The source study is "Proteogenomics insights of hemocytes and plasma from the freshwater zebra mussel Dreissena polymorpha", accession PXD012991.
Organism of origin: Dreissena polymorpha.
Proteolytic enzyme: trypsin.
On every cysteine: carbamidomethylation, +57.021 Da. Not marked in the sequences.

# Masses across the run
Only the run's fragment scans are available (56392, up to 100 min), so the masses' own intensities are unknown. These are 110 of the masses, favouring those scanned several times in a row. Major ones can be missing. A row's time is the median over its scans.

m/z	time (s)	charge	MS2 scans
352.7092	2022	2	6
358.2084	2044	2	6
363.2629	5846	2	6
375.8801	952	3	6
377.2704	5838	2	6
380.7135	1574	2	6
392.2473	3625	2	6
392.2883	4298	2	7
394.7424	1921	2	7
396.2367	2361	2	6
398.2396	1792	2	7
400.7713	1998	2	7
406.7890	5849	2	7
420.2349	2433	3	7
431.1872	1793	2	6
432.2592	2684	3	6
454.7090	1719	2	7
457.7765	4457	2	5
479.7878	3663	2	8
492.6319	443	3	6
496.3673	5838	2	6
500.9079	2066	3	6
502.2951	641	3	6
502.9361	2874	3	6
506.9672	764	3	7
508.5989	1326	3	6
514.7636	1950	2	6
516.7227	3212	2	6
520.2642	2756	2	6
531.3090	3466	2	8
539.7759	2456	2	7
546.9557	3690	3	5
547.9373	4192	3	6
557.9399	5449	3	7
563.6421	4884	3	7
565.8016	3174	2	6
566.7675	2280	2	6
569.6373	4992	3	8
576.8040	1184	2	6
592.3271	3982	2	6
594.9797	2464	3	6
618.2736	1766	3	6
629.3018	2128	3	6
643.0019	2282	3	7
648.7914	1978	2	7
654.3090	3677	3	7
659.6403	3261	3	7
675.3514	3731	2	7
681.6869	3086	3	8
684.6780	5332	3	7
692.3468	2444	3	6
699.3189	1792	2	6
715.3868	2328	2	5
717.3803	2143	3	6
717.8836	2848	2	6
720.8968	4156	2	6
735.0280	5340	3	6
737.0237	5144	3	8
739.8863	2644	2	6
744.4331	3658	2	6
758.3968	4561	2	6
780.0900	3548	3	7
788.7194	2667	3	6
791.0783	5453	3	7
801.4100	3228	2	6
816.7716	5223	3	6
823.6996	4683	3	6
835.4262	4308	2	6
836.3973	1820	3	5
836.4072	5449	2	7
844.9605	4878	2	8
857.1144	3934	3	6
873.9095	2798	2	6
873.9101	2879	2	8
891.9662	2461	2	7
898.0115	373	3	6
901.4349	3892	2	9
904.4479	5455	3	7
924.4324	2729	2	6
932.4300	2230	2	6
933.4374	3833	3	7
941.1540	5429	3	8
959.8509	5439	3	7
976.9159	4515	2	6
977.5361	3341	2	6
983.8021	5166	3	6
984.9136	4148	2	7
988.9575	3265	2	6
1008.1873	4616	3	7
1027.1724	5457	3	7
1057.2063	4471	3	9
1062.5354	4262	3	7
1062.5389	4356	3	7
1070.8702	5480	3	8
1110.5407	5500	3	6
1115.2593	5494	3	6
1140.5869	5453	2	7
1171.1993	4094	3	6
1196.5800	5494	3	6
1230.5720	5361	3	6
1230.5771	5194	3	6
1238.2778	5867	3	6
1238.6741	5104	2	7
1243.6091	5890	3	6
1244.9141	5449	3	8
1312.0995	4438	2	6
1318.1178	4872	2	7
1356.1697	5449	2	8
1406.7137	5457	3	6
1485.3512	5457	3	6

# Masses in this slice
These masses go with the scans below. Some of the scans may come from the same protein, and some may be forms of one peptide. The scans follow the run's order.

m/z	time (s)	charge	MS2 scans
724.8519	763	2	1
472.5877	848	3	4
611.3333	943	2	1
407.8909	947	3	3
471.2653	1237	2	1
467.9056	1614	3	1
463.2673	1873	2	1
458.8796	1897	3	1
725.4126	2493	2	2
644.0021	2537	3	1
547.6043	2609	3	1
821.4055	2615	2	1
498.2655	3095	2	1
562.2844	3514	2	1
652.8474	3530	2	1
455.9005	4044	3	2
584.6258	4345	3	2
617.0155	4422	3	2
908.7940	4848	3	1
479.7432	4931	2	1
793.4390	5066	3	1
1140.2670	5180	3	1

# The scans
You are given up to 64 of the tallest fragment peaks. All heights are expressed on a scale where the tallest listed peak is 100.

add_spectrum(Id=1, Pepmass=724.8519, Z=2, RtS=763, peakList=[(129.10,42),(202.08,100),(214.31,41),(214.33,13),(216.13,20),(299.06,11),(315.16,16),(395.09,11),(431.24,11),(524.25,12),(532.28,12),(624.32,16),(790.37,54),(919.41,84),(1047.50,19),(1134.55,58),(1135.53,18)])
Peak identities: 202.08 = b2, 919.41 = y7, 1134.55 = y9, 790.37 = y6, 216.13 = int SK, 1047.50 = y8, 315.16 = b3, 624.32 = y10++, 532.28 = y4, 524.25 = y8++, 431.24 = y3
Proposed peptide: SNLSKEEETQQR
Conf.: almost certain, 99%
From: Protein kinase domain-containing protein (DPMN_067471, A0A9D4BTK8)

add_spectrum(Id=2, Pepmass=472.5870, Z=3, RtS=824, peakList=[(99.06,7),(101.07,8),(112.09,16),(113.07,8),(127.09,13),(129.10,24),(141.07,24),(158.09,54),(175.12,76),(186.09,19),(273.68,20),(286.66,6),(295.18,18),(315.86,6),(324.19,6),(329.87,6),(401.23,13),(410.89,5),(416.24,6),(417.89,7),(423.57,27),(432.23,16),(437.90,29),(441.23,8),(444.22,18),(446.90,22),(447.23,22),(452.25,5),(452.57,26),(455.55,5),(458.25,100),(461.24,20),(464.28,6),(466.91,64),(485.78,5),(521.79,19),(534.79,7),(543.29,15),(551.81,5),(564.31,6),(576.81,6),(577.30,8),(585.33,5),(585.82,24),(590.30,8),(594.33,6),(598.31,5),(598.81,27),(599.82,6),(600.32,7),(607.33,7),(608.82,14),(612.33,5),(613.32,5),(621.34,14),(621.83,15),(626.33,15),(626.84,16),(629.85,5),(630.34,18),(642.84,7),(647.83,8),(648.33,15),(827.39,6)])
Peak identities: none made
Proposed peptide: no reliable match

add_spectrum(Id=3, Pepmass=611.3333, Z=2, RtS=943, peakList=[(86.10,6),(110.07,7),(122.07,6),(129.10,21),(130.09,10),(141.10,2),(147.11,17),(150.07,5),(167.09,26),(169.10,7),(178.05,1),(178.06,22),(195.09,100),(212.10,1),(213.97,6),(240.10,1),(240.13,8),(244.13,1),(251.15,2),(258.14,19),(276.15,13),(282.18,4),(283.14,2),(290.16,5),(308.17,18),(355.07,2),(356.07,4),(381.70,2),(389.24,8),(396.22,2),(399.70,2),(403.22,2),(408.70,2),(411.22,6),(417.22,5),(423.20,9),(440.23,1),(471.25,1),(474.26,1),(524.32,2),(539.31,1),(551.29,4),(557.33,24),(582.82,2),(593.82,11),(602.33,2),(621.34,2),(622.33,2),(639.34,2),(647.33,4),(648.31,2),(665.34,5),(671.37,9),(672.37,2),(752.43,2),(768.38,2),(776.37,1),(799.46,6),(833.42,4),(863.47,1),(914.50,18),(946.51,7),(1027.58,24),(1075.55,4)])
Peak identities: 195.09 = b2, 167.09 = a2, 557.33 = y5, 1027.58 = y9, 129.10 = y1-H2O, 258.14 = y2-H2O, 914.50 = y8, 308.17 = b3, 147.11 = y1, 276.15 = y2, 130.09 = y1-NH3, 423.20 = b4, 671.37 = y6, 389.24 = y3, 169.10 = int PA, 110.07 = imm. H, 946.51 = b9, 799.46 = y7, 411.22 = int PALE, 86.10 = imm. L/I, 417.22 = b8++, 665.34 = b6, 290.16 = b3-H2O, 833.42 = b8, 551.29 = b5, 647.33 = b6-H2O, 282.18 = int PAL, 1075.55 = b10, 582.82 = y10++, 648.31 = b6-NH3, 396.22 = int NPAL, 141.10 = int PA-CO, 602.33 = prec-H2O++, 251.15 = int HL, 381.70 = b7++, 283.14 = int NPA, 212.10 = int NP, 539.31 = y5-H2O, 244.13 = int DK
Proposed peptide: GHLDKNPALEK
Conf.: almost certain, 99%
From: Large ribosomal subunit protein uL10 (DPMN_072991, A0A9D4HD77)

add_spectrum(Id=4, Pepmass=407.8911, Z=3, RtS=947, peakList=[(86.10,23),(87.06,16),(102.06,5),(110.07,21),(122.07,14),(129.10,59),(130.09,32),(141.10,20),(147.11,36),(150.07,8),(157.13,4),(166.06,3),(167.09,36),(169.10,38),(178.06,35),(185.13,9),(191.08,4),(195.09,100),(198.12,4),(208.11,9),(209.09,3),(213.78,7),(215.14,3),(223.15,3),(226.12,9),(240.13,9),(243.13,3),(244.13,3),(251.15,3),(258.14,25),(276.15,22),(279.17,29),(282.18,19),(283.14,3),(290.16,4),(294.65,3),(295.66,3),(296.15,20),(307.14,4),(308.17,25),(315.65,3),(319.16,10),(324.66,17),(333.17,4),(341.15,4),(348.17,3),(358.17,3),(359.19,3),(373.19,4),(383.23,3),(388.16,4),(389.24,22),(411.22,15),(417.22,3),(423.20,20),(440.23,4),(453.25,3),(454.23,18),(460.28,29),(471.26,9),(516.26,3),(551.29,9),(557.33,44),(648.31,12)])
Same neutral mass as scan 3, in a different charge state and at about the same time. The peaks in common include that scan's b3, b4, b5, b8++, y1, y2, y3 and y5.
Peak identities: 195.09 = b2, 129.10 = y1-H2O, 557.33 = y5, 169.10 = int PA, 147.11 = y1, 167.09 = a2, 130.09 = y1-NH3, 460.28 = y4, 279.17 = y5++, 258.14 = y2-H2O, 308.17 = b3, 86.10 = imm. L/I, 389.24 = y3, 276.15 = y2, 110.07 = imm. H, 423.20 = b4, 141.10 = int PA-CO, 282.18 = int PAL, 324.66 = b6-NH3++, 87.06 = imm. N, 411.22 = int PALE, 648.31 = b6-NH3, 551.29 = b5, 471.26 = int LDKN, 185.13 = int AL, 102.06 = imm. E, 157.13 = int AL-CO, 333.17 = b6++, 373.19 = b7-NH3++, 290.16 = b3-H2O, 243.13 = int LE, 215.14 = int LE-CO, 283.14 = int NPA, 251.15 = int HL, 223.15 = int HL-CO, 244.13 = int DK, 358.17 = int DKN, 417.22 = b8++
Proposed peptide: GHLDKNPALEK
Conf.: almost certain, 99%
From: Large ribosomal subunit protein uL10 (DPMN_072991, A0A9D4HD77)

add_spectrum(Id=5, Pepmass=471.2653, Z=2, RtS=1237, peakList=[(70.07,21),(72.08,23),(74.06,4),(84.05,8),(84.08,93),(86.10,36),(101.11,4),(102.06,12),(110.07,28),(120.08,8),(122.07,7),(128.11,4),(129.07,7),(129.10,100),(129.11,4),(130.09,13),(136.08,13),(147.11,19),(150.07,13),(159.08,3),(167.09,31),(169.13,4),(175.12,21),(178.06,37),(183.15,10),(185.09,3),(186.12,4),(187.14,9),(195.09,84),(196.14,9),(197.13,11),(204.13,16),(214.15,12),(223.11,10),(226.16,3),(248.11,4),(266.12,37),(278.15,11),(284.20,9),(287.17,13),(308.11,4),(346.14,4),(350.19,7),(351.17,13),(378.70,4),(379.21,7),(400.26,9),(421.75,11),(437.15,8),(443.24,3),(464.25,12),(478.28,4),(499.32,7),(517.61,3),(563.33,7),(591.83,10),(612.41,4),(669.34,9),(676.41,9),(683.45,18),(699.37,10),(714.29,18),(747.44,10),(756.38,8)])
Peak identities: 129.10 = y1-H2O, 84.08 = imm. K-NH3, 195.09 = b2, 266.12 = b3, 86.10 = imm. L/I, 167.09 = a2, 110.07 = imm. H, 72.08 = imm. V, 147.11 = y1, 683.45 = y7-CH4SO, 204.13 = y2, 130.09 = y1-NH3, 351.17 = y3, 287.17 = y3-CH4SO, 464.25 = y4, 747.44 = y7, 400.26 = y4-CH4SO, 284.20 = int AIV, 676.41 = y6, 563.33 = y5, 499.32 = y5-CH4SO, 379.21 = b4, 186.12 = y2-H2O, 248.11 = b3-H2O, 478.28 = b5, 101.11 = imm. K
Proposed peptide: GHAIVLM[Oxidation]GK
Conf.: almost certain, 99%
From: Large ribosomal subunit protein uL10 (DPMN_072991, A0A9D4HD77)

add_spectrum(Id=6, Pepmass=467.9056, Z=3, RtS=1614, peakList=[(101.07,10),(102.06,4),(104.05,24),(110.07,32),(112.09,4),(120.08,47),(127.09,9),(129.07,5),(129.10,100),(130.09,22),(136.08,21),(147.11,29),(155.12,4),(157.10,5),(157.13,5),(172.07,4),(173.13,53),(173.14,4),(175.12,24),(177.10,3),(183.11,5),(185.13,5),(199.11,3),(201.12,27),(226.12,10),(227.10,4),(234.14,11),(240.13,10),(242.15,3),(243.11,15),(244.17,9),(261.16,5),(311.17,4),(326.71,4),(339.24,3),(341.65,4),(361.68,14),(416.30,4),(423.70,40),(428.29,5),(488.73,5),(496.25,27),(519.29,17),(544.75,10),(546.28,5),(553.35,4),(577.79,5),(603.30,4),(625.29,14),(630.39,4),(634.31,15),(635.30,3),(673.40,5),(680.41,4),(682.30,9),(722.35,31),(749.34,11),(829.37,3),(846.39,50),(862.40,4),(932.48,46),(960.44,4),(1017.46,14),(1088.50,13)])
Peak identities: 129.10 = y1-H2O, 173.13 = a2, 846.39 = y7, 423.70 = y7++, 147.11 = y1, 201.12 = b2, 130.09 = y1-NH3, 519.29 = y4, 634.31 = y5, 243.11 = int AGN, 1017.46 = y9, 1088.50 = y10, 234.14 = y2, 749.34 = y6, 544.75 = y10++, 183.11 = b2-H2O, 960.44 = y8, 112.09 = imm. R-NH3, 102.06 = imm. E, 829.37 = y7-NH3, 242.15 = int IAG
Proposed peptide: LSIAGNPDDERSK
Conf.: almost certain, 99%
From: Protein kinase domain-containing protein (DPMN_067471, A0A9D4BTK8)
Likely also present: VGGQKPIPEGYTR, 3+, precursor 467.92. Ions: 157.10 = b2, 175.12 = y1, 496.25 = y4, 625.29 = y5, 680.41 = b7, 722.35 = y6, 932.48 = y8

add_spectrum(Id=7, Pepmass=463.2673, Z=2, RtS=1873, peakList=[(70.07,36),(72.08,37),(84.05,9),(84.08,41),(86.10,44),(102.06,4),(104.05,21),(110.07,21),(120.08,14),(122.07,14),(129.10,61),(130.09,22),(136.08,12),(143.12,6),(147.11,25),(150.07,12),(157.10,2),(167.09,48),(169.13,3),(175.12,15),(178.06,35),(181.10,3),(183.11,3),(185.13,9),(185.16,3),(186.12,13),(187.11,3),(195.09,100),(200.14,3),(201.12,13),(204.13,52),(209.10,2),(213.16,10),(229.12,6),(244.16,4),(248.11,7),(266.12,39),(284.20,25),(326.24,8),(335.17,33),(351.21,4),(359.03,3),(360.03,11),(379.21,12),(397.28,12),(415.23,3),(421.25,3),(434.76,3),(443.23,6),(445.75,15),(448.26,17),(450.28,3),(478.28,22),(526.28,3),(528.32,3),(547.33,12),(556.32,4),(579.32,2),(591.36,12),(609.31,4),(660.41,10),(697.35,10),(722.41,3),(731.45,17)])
Relative to scan 5, this peptide measures about 16.00 Da lighter. The peaks in common include scan 5's b2, b3, b4, b5, y1 and y2. Shifted by that mass: that scan's y3 to 335.17, y4 to 448.26, y5 to 547.33, y6 to 660.41, y7 to 731.45.
Peak identities: 195.09 = b2, 129.10 = y1-H2O, 204.13 = y2, 167.09 = a2, 86.10 = imm. L/I, 84.08 = imm. K-NH3, 266.12 = b3, 72.08 = imm. V, 335.17 = y3, 147.11 = y1, 284.20 = int AIV, 478.28 = b5, 130.09 = y1-NH3, 104.05 = imm. M, 110.07 = imm. H, 731.45 = y7, 448.26 = y4, 186.12 = y2-H2O, 397.28 = int AIVL, 547.33 = y5, 591.36 = b6, 379.21 = b4, 660.41 = y6, 213.16 = int IV, 185.13 = int AI, 326.24 = int IVL, 248.11 = b3-H2O, 351.21 = a4, 434.76 = y8++, 450.28 = a5, 185.16 = int IV-CO, 187.11 = y2-NH3, 421.25 = int HAIV, 722.41 = b7, 209.10 = int HA
Proposed peptide: GHAIVLMGK
Conf.: almost certain, 99%
From: Large ribosomal subunit protein uL10 (DPMN_072991, A0A9D4HD77)

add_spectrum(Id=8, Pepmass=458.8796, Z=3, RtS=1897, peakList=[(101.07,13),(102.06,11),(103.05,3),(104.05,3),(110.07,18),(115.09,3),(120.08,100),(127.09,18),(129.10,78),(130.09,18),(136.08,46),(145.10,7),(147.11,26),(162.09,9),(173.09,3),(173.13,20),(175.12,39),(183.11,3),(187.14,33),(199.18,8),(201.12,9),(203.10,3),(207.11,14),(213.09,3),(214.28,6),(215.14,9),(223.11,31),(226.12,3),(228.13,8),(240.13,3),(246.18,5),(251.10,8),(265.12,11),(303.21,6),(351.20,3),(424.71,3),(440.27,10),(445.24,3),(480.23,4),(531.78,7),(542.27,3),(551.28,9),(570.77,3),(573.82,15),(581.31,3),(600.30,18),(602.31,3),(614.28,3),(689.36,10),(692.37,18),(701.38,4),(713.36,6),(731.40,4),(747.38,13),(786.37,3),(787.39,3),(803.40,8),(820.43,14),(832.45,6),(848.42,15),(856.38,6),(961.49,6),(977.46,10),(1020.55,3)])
Peak identities: 120.08 = imm. F, 136.08 = imm. Y, 175.12 = y1, 600.30 = y4, 110.07 = imm. H, 848.42 = y6, 207.11 = a2, 747.38 = y5, 102.06 = imm. E, 977.46 = y7, 440.27 = y3, 303.21 = y2, 480.23 = y7-H2O++, 570.77 = y8++, 424.71 = y6++, 614.28 = y9++
Proposed peptide: FSYETFCHKR
Conf.: almost certain, 99%
From: Aldehyde dehydrogenase (DPMN_011978, A0A9D4S0V5)

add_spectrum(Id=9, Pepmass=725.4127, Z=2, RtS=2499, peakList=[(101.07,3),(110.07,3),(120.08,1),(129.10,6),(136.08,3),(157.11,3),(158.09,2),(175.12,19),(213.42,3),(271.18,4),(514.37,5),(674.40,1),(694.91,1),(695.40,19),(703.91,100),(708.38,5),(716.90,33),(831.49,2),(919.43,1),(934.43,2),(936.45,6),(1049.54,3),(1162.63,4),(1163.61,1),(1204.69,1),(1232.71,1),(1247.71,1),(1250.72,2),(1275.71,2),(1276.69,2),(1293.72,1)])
Peak identities: 716.90 = prec-NH3++, 175.12 = y1, 936.45 = b7, 514.37 = y4, 271.18 = y2-NH3, 1162.63 = b9, 1049.54 = b8, 157.11 = y1-H2O, 101.07 = imm. Q, 136.08 = imm. Y, 831.49 = y7, 158.09 = y1-NH3, 1275.71 = b10, 1276.69 = y10-NH3, 1247.71 = a10, 919.43 = b7-NH3, 1293.72 = y10
Proposed peptide: RYQK[Carbamyl]STELLIR
Conf.: highly likely, 90%
From: Histone H3 (DPMN_003385, A0A9D4IEX5)

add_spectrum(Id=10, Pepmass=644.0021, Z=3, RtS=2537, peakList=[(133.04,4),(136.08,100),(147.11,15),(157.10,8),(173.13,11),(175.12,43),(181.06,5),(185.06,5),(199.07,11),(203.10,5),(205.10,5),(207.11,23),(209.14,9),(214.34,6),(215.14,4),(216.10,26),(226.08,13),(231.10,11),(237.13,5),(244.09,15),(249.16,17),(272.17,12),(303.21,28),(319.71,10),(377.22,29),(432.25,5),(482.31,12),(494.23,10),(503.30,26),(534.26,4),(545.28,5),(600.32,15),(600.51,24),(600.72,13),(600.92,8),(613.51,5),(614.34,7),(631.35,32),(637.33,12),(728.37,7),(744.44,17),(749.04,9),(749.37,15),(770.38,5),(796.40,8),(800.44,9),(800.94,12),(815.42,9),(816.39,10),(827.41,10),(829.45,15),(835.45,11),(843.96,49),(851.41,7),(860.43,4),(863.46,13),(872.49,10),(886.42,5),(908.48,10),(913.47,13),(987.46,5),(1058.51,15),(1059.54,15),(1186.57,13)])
Peak identities: 843.96 = y14++, 175.12 = y1, 631.35 = y5, 303.21 = y2, 503.30 = y4, 216.10 = a2, 744.44 = y6, 244.09 = b2, 1058.51 = b9, 226.08 = b2-H2O, 1186.57 = b10, 800.94 = y13++ 13C, 835.45 = y14-NH3++, 908.48 = y15++, 872.49 = y7, 800.44 = y13++, 432.25 = y3
Proposed peptide: NESSLRELEQLQAEKR
Conf.: almost certain, 99%
From: Protein kinase domain-containing protein (DPMN_067471, A0A9D4BTK8)

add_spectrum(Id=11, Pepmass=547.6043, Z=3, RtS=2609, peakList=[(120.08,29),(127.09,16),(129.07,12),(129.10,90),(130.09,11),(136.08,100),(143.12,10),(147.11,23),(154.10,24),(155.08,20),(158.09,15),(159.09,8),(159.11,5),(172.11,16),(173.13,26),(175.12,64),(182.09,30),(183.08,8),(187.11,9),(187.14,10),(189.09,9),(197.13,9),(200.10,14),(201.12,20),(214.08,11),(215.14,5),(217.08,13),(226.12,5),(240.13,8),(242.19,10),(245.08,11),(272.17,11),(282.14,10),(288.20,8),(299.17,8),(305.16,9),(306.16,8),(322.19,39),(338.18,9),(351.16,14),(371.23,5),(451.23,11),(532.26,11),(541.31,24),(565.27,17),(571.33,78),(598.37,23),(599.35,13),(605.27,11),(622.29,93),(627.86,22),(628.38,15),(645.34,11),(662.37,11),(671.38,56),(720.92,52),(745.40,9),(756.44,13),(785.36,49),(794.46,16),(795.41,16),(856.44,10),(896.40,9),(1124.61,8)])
Peak identities: 136.08 = imm. Y, 622.29 = y5, 175.12 = y1, 785.36 = y6, 322.19 = y2, 120.08 = imm. F, 565.27 = y4, 158.09 = y1-NH3, 605.27 = y5-NH3, 451.23 = y3, 242.19 = b2, 856.44 = b7, 896.40 = y7-NH3, 305.16 = y2-NH3, 371.23 = b3, 226.12 = y3++
Proposed peptide: IKELDEQYGNEFR
Conf.: almost certain, 98%
From: Protein kinase domain-containing protein (DPMN_067471, A0A9D4BTK8)

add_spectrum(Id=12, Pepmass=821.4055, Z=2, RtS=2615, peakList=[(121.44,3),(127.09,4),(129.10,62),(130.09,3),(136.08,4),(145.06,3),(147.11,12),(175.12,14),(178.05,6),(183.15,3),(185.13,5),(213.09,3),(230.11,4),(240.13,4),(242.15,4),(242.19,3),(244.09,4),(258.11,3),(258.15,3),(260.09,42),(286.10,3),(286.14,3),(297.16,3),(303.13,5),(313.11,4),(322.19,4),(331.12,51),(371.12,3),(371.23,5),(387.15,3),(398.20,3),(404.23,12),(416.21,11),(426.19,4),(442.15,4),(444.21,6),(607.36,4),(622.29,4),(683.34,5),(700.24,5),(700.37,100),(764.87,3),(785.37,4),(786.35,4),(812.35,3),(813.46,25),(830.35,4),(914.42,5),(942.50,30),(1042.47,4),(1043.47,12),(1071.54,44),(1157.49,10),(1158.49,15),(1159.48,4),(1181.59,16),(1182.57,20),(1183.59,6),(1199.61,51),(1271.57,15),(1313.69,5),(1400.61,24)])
Peak identities: 1158.49 = y9 13C, 175.12 = y1, 1043.47 = y8 13C, 1157.49 = y9, 371.23 = b3, 1042.47 = y8, 322.19 = y2, 136.08 = imm. Y, 785.37 = y6, 622.29 = y5, 242.19 = b2
Proposed peptide: IKELDEQYGNEFR via the M+1 peak
Conf.: more likely than not, 65%
Also possible: KIELDEQYGNEFR via the M+1 peak - less likely, 5%
From: Protein kinase domain-containing protein (DPMN_067471, A0A9D4BTK8), if the peptide is right

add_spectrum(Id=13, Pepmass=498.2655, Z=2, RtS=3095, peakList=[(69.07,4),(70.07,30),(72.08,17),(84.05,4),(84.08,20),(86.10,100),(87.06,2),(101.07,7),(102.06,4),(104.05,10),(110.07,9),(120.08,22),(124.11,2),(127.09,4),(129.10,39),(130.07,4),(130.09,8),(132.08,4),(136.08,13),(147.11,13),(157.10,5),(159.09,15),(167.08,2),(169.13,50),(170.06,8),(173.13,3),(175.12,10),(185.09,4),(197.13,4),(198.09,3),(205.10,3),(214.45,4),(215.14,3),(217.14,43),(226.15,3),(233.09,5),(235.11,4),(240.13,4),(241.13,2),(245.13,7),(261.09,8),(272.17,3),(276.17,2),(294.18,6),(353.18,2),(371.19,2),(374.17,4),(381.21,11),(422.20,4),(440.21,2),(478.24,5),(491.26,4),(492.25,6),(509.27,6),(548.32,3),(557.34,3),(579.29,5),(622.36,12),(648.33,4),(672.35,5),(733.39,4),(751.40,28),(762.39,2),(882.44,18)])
Peak identities: 86.10 = imm. L/I, 217.14 = a2, 129.10 = y1-H2O, 751.40 = y6, 120.08 = imm. F, 84.08 = imm. K-NH3, 882.44 = y7, 147.11 = y1, 622.36 = y5, 381.21 = y3, 104.05 = imm. M, 130.09 = y1-NH3, 261.09 = int ME, 245.13 = b2, 101.07 = imm. Q, 509.27 = y4, 294.18 = y2, 492.25 = y4-NH3, 233.09 = int ME-CO, 84.05 = imm. E-H2O, 102.06 = imm. E, 733.39 = y6-H2O, 491.26 = y4-H2O, 235.11 = int SF, 374.17 = b3, 371.19 = int EIQ, 353.18 = int EIQ-H2O
Proposed peptide: IMEIQSFK
Conf.: almost certain, 99%
From: Protein kinase domain-containing protein (DPMN_067471, A0A9D4BTK8)

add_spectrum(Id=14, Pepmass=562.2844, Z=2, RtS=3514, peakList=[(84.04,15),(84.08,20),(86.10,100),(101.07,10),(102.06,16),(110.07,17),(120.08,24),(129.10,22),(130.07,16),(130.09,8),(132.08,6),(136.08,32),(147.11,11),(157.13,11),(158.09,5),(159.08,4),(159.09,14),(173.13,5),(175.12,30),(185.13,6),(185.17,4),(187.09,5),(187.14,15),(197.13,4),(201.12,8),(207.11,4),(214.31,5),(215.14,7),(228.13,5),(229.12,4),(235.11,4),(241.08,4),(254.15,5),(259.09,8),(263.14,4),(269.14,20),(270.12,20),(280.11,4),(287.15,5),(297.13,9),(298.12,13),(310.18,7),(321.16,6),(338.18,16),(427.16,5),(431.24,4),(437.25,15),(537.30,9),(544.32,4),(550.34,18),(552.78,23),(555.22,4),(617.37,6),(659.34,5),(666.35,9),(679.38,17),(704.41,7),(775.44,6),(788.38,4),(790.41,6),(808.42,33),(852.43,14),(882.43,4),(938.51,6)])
Peak identities: 86.10 = imm. L/I, 808.42 = y6, 136.08 = imm. Y, 175.12 = y1, 552.78 = prec-H2O++, 550.34 = y4, 679.38 = y5, 338.18 = y2, 102.06 = imm. E, 84.04 = imm. E-H2O, 437.25 = y3, 159.09 = imm. W, 298.12 = b2-NH3, 101.07 = a1, 297.13 = b2-H2O, 259.09 = int EE, 321.16 = y2-NH3, 790.41 = y6-H2O, 427.16 = b3-NH3, 158.09 = y1-NH3, 287.15 = a2, 241.08 = int EE-H2O, 263.14 = int VY, 555.22 = b4-H2O
Proposed peptide: QWEELVYR via the M+1 peak
Conf.: almost certain, 99%
From: Protein kinase domain-containing protein (DPMN_067471, A0A9D4BTK8)

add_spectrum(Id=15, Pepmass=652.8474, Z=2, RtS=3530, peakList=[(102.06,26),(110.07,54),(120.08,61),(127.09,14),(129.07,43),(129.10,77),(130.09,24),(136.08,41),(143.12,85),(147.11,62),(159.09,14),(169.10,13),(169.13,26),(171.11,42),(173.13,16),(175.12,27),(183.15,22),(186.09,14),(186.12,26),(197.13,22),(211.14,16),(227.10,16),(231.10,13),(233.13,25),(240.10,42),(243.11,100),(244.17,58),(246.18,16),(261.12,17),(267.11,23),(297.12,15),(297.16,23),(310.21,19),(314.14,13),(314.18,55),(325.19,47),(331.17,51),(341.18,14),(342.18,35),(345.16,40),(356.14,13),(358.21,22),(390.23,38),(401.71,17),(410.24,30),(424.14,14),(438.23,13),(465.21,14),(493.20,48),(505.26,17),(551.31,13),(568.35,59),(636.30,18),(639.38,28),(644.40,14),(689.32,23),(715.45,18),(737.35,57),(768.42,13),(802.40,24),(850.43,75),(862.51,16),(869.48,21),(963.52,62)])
Peak identities: 243.11 = b3, 129.10 = y1-H2O, 850.43 = y8, 147.11 = y1, 963.52 = y9, 568.35 = b6, 737.35 = y7, 314.18 = a4, 129.07 = b2, 390.23 = y4, 342.18 = b4, 130.09 = y1-NH3, 636.30 = y6, 505.26 = y5, 246.18 = y2, 551.31 = b6-NH3, 438.23 = b5-NH3
Proposed peptide: AGNVLLTMDGSVK
Conf.: almost certain, 99%
From: Protein kinase domain-containing protein (DPMN_067471, A0A9D4BTK8)

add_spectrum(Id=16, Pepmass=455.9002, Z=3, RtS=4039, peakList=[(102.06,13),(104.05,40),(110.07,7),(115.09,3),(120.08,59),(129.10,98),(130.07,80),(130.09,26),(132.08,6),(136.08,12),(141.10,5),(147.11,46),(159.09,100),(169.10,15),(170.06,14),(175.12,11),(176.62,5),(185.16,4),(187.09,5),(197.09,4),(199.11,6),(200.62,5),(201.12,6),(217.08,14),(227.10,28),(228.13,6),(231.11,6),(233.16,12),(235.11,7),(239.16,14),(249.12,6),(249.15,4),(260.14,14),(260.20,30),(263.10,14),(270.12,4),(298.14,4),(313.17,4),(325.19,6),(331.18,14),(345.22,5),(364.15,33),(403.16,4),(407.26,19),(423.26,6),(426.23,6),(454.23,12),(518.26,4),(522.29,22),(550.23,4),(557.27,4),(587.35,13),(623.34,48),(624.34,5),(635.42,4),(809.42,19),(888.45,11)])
Peak identities: none made
Proposed peptide: unknown

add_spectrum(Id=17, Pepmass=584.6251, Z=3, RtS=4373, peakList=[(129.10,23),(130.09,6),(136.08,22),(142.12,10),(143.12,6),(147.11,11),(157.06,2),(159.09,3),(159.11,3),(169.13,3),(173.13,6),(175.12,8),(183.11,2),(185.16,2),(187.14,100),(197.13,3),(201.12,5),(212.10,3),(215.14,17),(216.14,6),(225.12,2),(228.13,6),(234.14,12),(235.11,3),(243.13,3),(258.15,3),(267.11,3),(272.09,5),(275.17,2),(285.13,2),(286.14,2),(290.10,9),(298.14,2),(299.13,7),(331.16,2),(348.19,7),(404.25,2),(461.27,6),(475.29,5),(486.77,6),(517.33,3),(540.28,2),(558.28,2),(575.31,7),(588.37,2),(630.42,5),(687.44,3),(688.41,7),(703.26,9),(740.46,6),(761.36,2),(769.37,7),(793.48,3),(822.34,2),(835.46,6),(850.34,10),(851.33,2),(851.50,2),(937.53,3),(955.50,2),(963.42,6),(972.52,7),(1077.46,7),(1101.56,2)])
Peak identities: 187.14 = a2, 129.10 = y1-H2O, 215.14 = b2, 234.14 = y2, 147.11 = y1, 290.10 = int SSD, 769.37 = y13++, 348.19 = y3, 575.31 = y5, 688.41 = y6, 972.52 = y8, 130.09 = y1-NH3, 486.77 = y8++, 461.27 = y4, 216.14 = y2-H2O, 835.46 = y7, 173.13 = int IS-CO, 228.13 = int IN, 201.12 = int IS, 272.09 = int SSD-H2O, 197.13 = b2-H2O, 285.13 = int HF, 331.16 = y3-NH3, 183.11 = int IS-H2O, 955.50 = y8-NH3, 1101.56 = y9
Proposed peptide: TISSDFEHFINLNSK
Conf.: almost certain, 99%
From: Cullin family profile domain-containing protein (DPMN_136674, A0A9D4G178)

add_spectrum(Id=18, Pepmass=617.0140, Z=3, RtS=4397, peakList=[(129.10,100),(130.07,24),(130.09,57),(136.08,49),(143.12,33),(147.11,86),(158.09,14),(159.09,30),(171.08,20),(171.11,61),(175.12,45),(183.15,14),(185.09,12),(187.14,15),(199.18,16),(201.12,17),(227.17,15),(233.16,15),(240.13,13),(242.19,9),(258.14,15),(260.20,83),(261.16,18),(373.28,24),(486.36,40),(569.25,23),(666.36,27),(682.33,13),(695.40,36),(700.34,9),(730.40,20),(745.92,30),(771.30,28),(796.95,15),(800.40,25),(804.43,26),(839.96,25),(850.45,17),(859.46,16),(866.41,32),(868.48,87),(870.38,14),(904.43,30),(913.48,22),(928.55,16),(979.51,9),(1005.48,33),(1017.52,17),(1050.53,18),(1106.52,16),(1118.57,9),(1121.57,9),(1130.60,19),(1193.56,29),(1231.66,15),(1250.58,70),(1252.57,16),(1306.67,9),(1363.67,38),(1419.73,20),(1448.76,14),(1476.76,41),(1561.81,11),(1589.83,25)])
Peak identities: 129.10 = y1-H2O, 868.48 = y16++, 147.11 = y1, 260.20 = y2, 171.11 = b2, 130.09 = y1-NH3, 1476.76 = b14, 486.36 = y4, 1363.67 = b13, 695.40 = y12++, 143.12 = a2, 745.92 = y13++, 1589.83 = b15, 839.96 = y15++, 373.28 = y3, 199.18 = int IL-CO, 928.55 = y8, 859.46 = y16-H2O++, 258.14 = b3, 187.14 = y3++, 227.17 = int IL, 1448.76 = a14, 240.13 = b3-H2O, 682.33 = b13++, 242.19 = y2-H2O
Proposed peptide: IGSTTGFTRPMVDILLK
Conf.: almost certain, 99%
From: Phosphonoacetaldehyde hydrolase (DPMN_185244, A0A9D4I862)

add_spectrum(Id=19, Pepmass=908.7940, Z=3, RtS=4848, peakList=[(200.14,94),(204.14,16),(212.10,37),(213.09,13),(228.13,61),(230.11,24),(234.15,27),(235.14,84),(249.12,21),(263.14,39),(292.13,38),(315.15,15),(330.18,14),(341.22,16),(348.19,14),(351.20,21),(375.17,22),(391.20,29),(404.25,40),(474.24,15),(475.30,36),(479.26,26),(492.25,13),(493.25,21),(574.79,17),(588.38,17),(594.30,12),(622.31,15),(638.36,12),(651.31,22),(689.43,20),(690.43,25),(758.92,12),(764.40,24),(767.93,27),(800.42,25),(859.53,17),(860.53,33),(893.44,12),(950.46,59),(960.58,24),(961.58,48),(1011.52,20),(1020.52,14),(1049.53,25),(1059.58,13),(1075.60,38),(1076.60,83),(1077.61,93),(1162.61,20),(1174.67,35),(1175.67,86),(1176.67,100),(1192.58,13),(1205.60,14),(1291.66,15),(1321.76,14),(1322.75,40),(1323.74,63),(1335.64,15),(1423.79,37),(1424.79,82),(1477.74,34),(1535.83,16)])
Peak identities: 200.14 = a2, 228.13 = b2, 950.46 = y10, 1477.74 = y14, 479.26 = y5, 1049.53 = y11, 800.42 = b7, 764.40 = y8, 651.31 = y7, 351.20 = y3, 1011.52 = b9, 1162.61 = y12, 574.79 = b10++, 341.22 = b3, 204.14 = y2, 1291.66 = y13, 1192.58 = y22++, 893.44 = y9
Proposed peptide: NIITDKDPNHVWELVGELGDGAFGK
Conf.: almost certain, 99%
From: Protein kinase domain-containing protein (DPMN_067471, A0A9D4BTK8)

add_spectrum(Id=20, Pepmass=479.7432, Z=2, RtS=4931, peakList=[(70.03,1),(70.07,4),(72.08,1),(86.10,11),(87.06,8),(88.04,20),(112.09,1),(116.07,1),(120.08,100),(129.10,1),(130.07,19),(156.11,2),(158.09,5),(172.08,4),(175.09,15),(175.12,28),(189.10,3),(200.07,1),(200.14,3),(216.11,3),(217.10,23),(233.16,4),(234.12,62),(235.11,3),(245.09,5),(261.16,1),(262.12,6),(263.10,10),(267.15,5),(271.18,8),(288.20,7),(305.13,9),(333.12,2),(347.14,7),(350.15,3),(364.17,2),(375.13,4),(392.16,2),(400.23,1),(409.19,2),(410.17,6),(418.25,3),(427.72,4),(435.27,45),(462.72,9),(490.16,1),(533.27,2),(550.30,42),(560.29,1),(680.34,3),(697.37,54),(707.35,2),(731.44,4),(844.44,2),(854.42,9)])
Peak identities: 120.08 = imm. F, 234.12 = a2, 697.37 = y5, 435.27 = y3, 550.30 = y4, 175.12 = y1, 88.04 = imm. D, 86.10 = imm. L/I, 263.10 = int FD, 271.18 = y2-NH3, 87.06 = a1, 288.20 = y2, 262.12 = b2, 410.17 = int FFD, 158.09 = y1-NH3, 245.09 = b2-NH3, 233.16 = int FL-CO, 418.25 = y3-NH3, 680.34 = y5-NH3, 533.27 = y4-NH3, 844.44 = y6, 392.16 = b3-NH3, 409.19 = b3, 261.16 = int FL, 112.09 = imm. R-NH3
Proposed peptide: NFFDFLR
Conf.: almost certain, 99%
From: Protein kinase domain-containing protein (DPMN_067471, A0A9D4BTK8)

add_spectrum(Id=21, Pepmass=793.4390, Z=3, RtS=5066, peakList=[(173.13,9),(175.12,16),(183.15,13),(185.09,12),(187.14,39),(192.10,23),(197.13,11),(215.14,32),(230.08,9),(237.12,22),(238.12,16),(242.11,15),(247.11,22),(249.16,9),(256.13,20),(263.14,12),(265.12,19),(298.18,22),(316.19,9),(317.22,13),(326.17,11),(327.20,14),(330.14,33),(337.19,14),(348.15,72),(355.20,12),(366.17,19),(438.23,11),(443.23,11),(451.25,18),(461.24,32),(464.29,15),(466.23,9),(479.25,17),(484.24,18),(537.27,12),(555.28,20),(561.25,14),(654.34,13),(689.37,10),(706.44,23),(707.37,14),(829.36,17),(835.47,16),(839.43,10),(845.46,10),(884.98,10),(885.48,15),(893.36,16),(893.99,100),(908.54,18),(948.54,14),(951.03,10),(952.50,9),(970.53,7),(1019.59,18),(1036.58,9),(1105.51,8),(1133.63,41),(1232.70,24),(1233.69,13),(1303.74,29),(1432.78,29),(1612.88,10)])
Peak identities: 893.99 = y17++, 348.15 = b3-H2O, 1133.63 = y10, 187.14 = int TL-CO, 461.24 = b4-H2O, 215.14 = int TL, 1432.78 = y13, 1303.74 = y12, 1232.70 = y11, 247.11 = b2-H2O, 237.12 = a2, 298.18 = int TTL-H2O, 256.13 = int PGT, 555.28 = int PGTVEA, 366.17 = b3, 265.12 = b2, 1019.59 = y9, 451.25 = a4, 479.25 = b4, 238.12 = int PGT-H2O, 835.47 = y7, 464.29 = y4, 885.48 = y17-NH3++, 707.37 = y6, 948.54 = y8, 317.22 = y3, 355.20 = int PGTV, 197.13 = int TL-H2O, 845.46 = y16++, 689.37 = y6-H2O, 884.98 = b17-NH3++, 316.19 = int TTL
Proposed peptide: YTTLIPGTVEAVNALKNEFGLK
Conf.: almost certain, 99%
From: Phosphonoacetaldehyde hydrolase (DPMN_185244, A0A9D4I862)

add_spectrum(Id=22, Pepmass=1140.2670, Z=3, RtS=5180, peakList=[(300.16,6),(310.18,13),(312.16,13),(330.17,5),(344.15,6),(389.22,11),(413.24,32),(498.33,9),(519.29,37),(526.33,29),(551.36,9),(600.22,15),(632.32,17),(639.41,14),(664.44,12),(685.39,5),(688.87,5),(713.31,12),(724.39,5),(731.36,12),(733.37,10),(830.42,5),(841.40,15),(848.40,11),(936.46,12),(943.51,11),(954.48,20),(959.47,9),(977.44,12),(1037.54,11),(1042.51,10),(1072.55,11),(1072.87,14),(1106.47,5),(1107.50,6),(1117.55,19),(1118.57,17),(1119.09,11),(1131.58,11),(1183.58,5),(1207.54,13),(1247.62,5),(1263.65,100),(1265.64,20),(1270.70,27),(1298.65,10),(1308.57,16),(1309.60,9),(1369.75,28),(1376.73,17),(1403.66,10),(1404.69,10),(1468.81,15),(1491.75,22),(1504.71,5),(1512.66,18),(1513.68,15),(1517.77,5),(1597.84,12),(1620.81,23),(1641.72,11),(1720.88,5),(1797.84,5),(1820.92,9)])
Peak identities: 1263.65 = y10, 413.24 = b4, 526.33 = b5, 1369.75 = b13, 1270.70 = b12, 1620.81 = y13, 1491.75 = y12, 1376.73 = y11, 632.32 = y10++, 1468.81 = b14, 600.22 = int PEEED, 639.41 = b6, 312.16 = int ISE-H2O, 310.18 = y2, 664.44 = y5, 1037.54 = y8, 1820.92 = y15, 551.36 = y4, 498.33 = a5, 300.16 = int AEV, 344.15 = int VED, 330.17 = int ISE, 688.87 = y11++, 685.39 = b13++
Proposed peptide: ALLDLISESKAEVVETVEDLPEEEDLKIYK via the M+1 peak
Conf.: almost certain, 98%
From: Protein kinase domain-containing protein (DPMN_067471, A0A9D4BTK8)

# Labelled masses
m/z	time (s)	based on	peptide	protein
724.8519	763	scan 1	SNLSKEEETQQR	Protein kinase domain-containing protein (A0A9D4BTK8)
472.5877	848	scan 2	unassigned	-
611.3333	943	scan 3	GHLDKNPALEK	Large ribosomal subunit protein uL10 (A0A9D4HD77)
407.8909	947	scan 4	GHLDKNPALEK	Large ribosomal subunit protein uL10 (A0A9D4HD77)
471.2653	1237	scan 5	GHAIVLM[Oxidation]GK	Large ribosomal subunit protein uL10 (A0A9D4HD77)
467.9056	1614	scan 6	LSIAGNPDDERSK	Protein kinase domain-containing protein (A0A9D4BTK8)
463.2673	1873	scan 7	GHAIVLMGK	Large ribosomal subunit protein uL10 (A0A9D4HD77)
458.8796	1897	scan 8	FSYETFCHKR	Aldehyde dehydrogenase (A0A9D4S0V5)
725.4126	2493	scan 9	RYQK[Carbamyl]STELLIR	Histone H3 (A0A9D4IEX5)
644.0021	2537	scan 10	NESSLRELEQLQAEKR	Protein kinase domain-containing protein (A0A9D4BTK8)
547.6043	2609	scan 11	IKELDEQYGNEFR	Protein kinase domain-containing protein (A0A9D4BTK8)
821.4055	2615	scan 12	IKELDEQYGNEFR via the M+1 peak (uncertain)	Protein kinase domain-containing protein (A0A9D4BTK8), if the peptide is right
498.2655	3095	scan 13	IMEIQSFK	Protein kinase domain-containing protein (A0A9D4BTK8)
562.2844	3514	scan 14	QWEELVYR via the M+1 peak	Protein kinase domain-containing protein (A0A9D4BTK8)
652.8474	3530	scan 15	AGNVLLTMDGSVK	Protein kinase domain-containing protein (A0A9D4BTK8)
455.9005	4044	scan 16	unassigned	-
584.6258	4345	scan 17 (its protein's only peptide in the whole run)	TISSDFEHFINLNSK	Cullin family profile domain-containing protein (A0A9D4G178) (rests on one peptide)
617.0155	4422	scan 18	IGSTTGFTRPMVDILLK	Phosphonoacetaldehyde hydrolase (A0A9D4I862)
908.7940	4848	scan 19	NIITDKDPNHVWELVGELGDGAFGK	Protein kinase domain-containing protein (A0A9D4BTK8)
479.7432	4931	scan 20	NFFDFLR	Protein kinase domain-containing protein (A0A9D4BTK8)
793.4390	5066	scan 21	YTTLIPGTVEAVNALKNEFGLK	Phosphonoacetaldehyde hydrolase (A0A9D4I862)
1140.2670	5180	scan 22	ALLDLISESKAEVVETVEDLPEEEDLKIYK via the M+1 peak	Protein kinase domain-containing protein (A0A9D4BTK8)

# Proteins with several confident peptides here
- Scans 1, 6, 10, 11, 13, 14, 15, 19, 20 and 22: 10 peptides of Protein kinase domain-containing protein (DPMN_067471, A0A9D4BTK8). These scans cover residues 26-50, 161-173, 267-273, 302-331, 710-717, 1132-1143, 1172-1184, 1210-1233 and 1244-1256 of its 1267 residues. Scan 12 may belong here too.
- Scans 3, 4, 5 and 7: 2 peptides of Large ribosomal subunit protein uL10 (DPMN_072991, A0A9D4HD77). These scans cover residues 49-57 and 67-77 of its 77 residues.
- Scans 18 and 21: 2 peptides of Phosphonoacetaldehyde hydrolase (DPMN_185244, A0A9D4I862). These scans cover residues 110-148 of its 281 residues.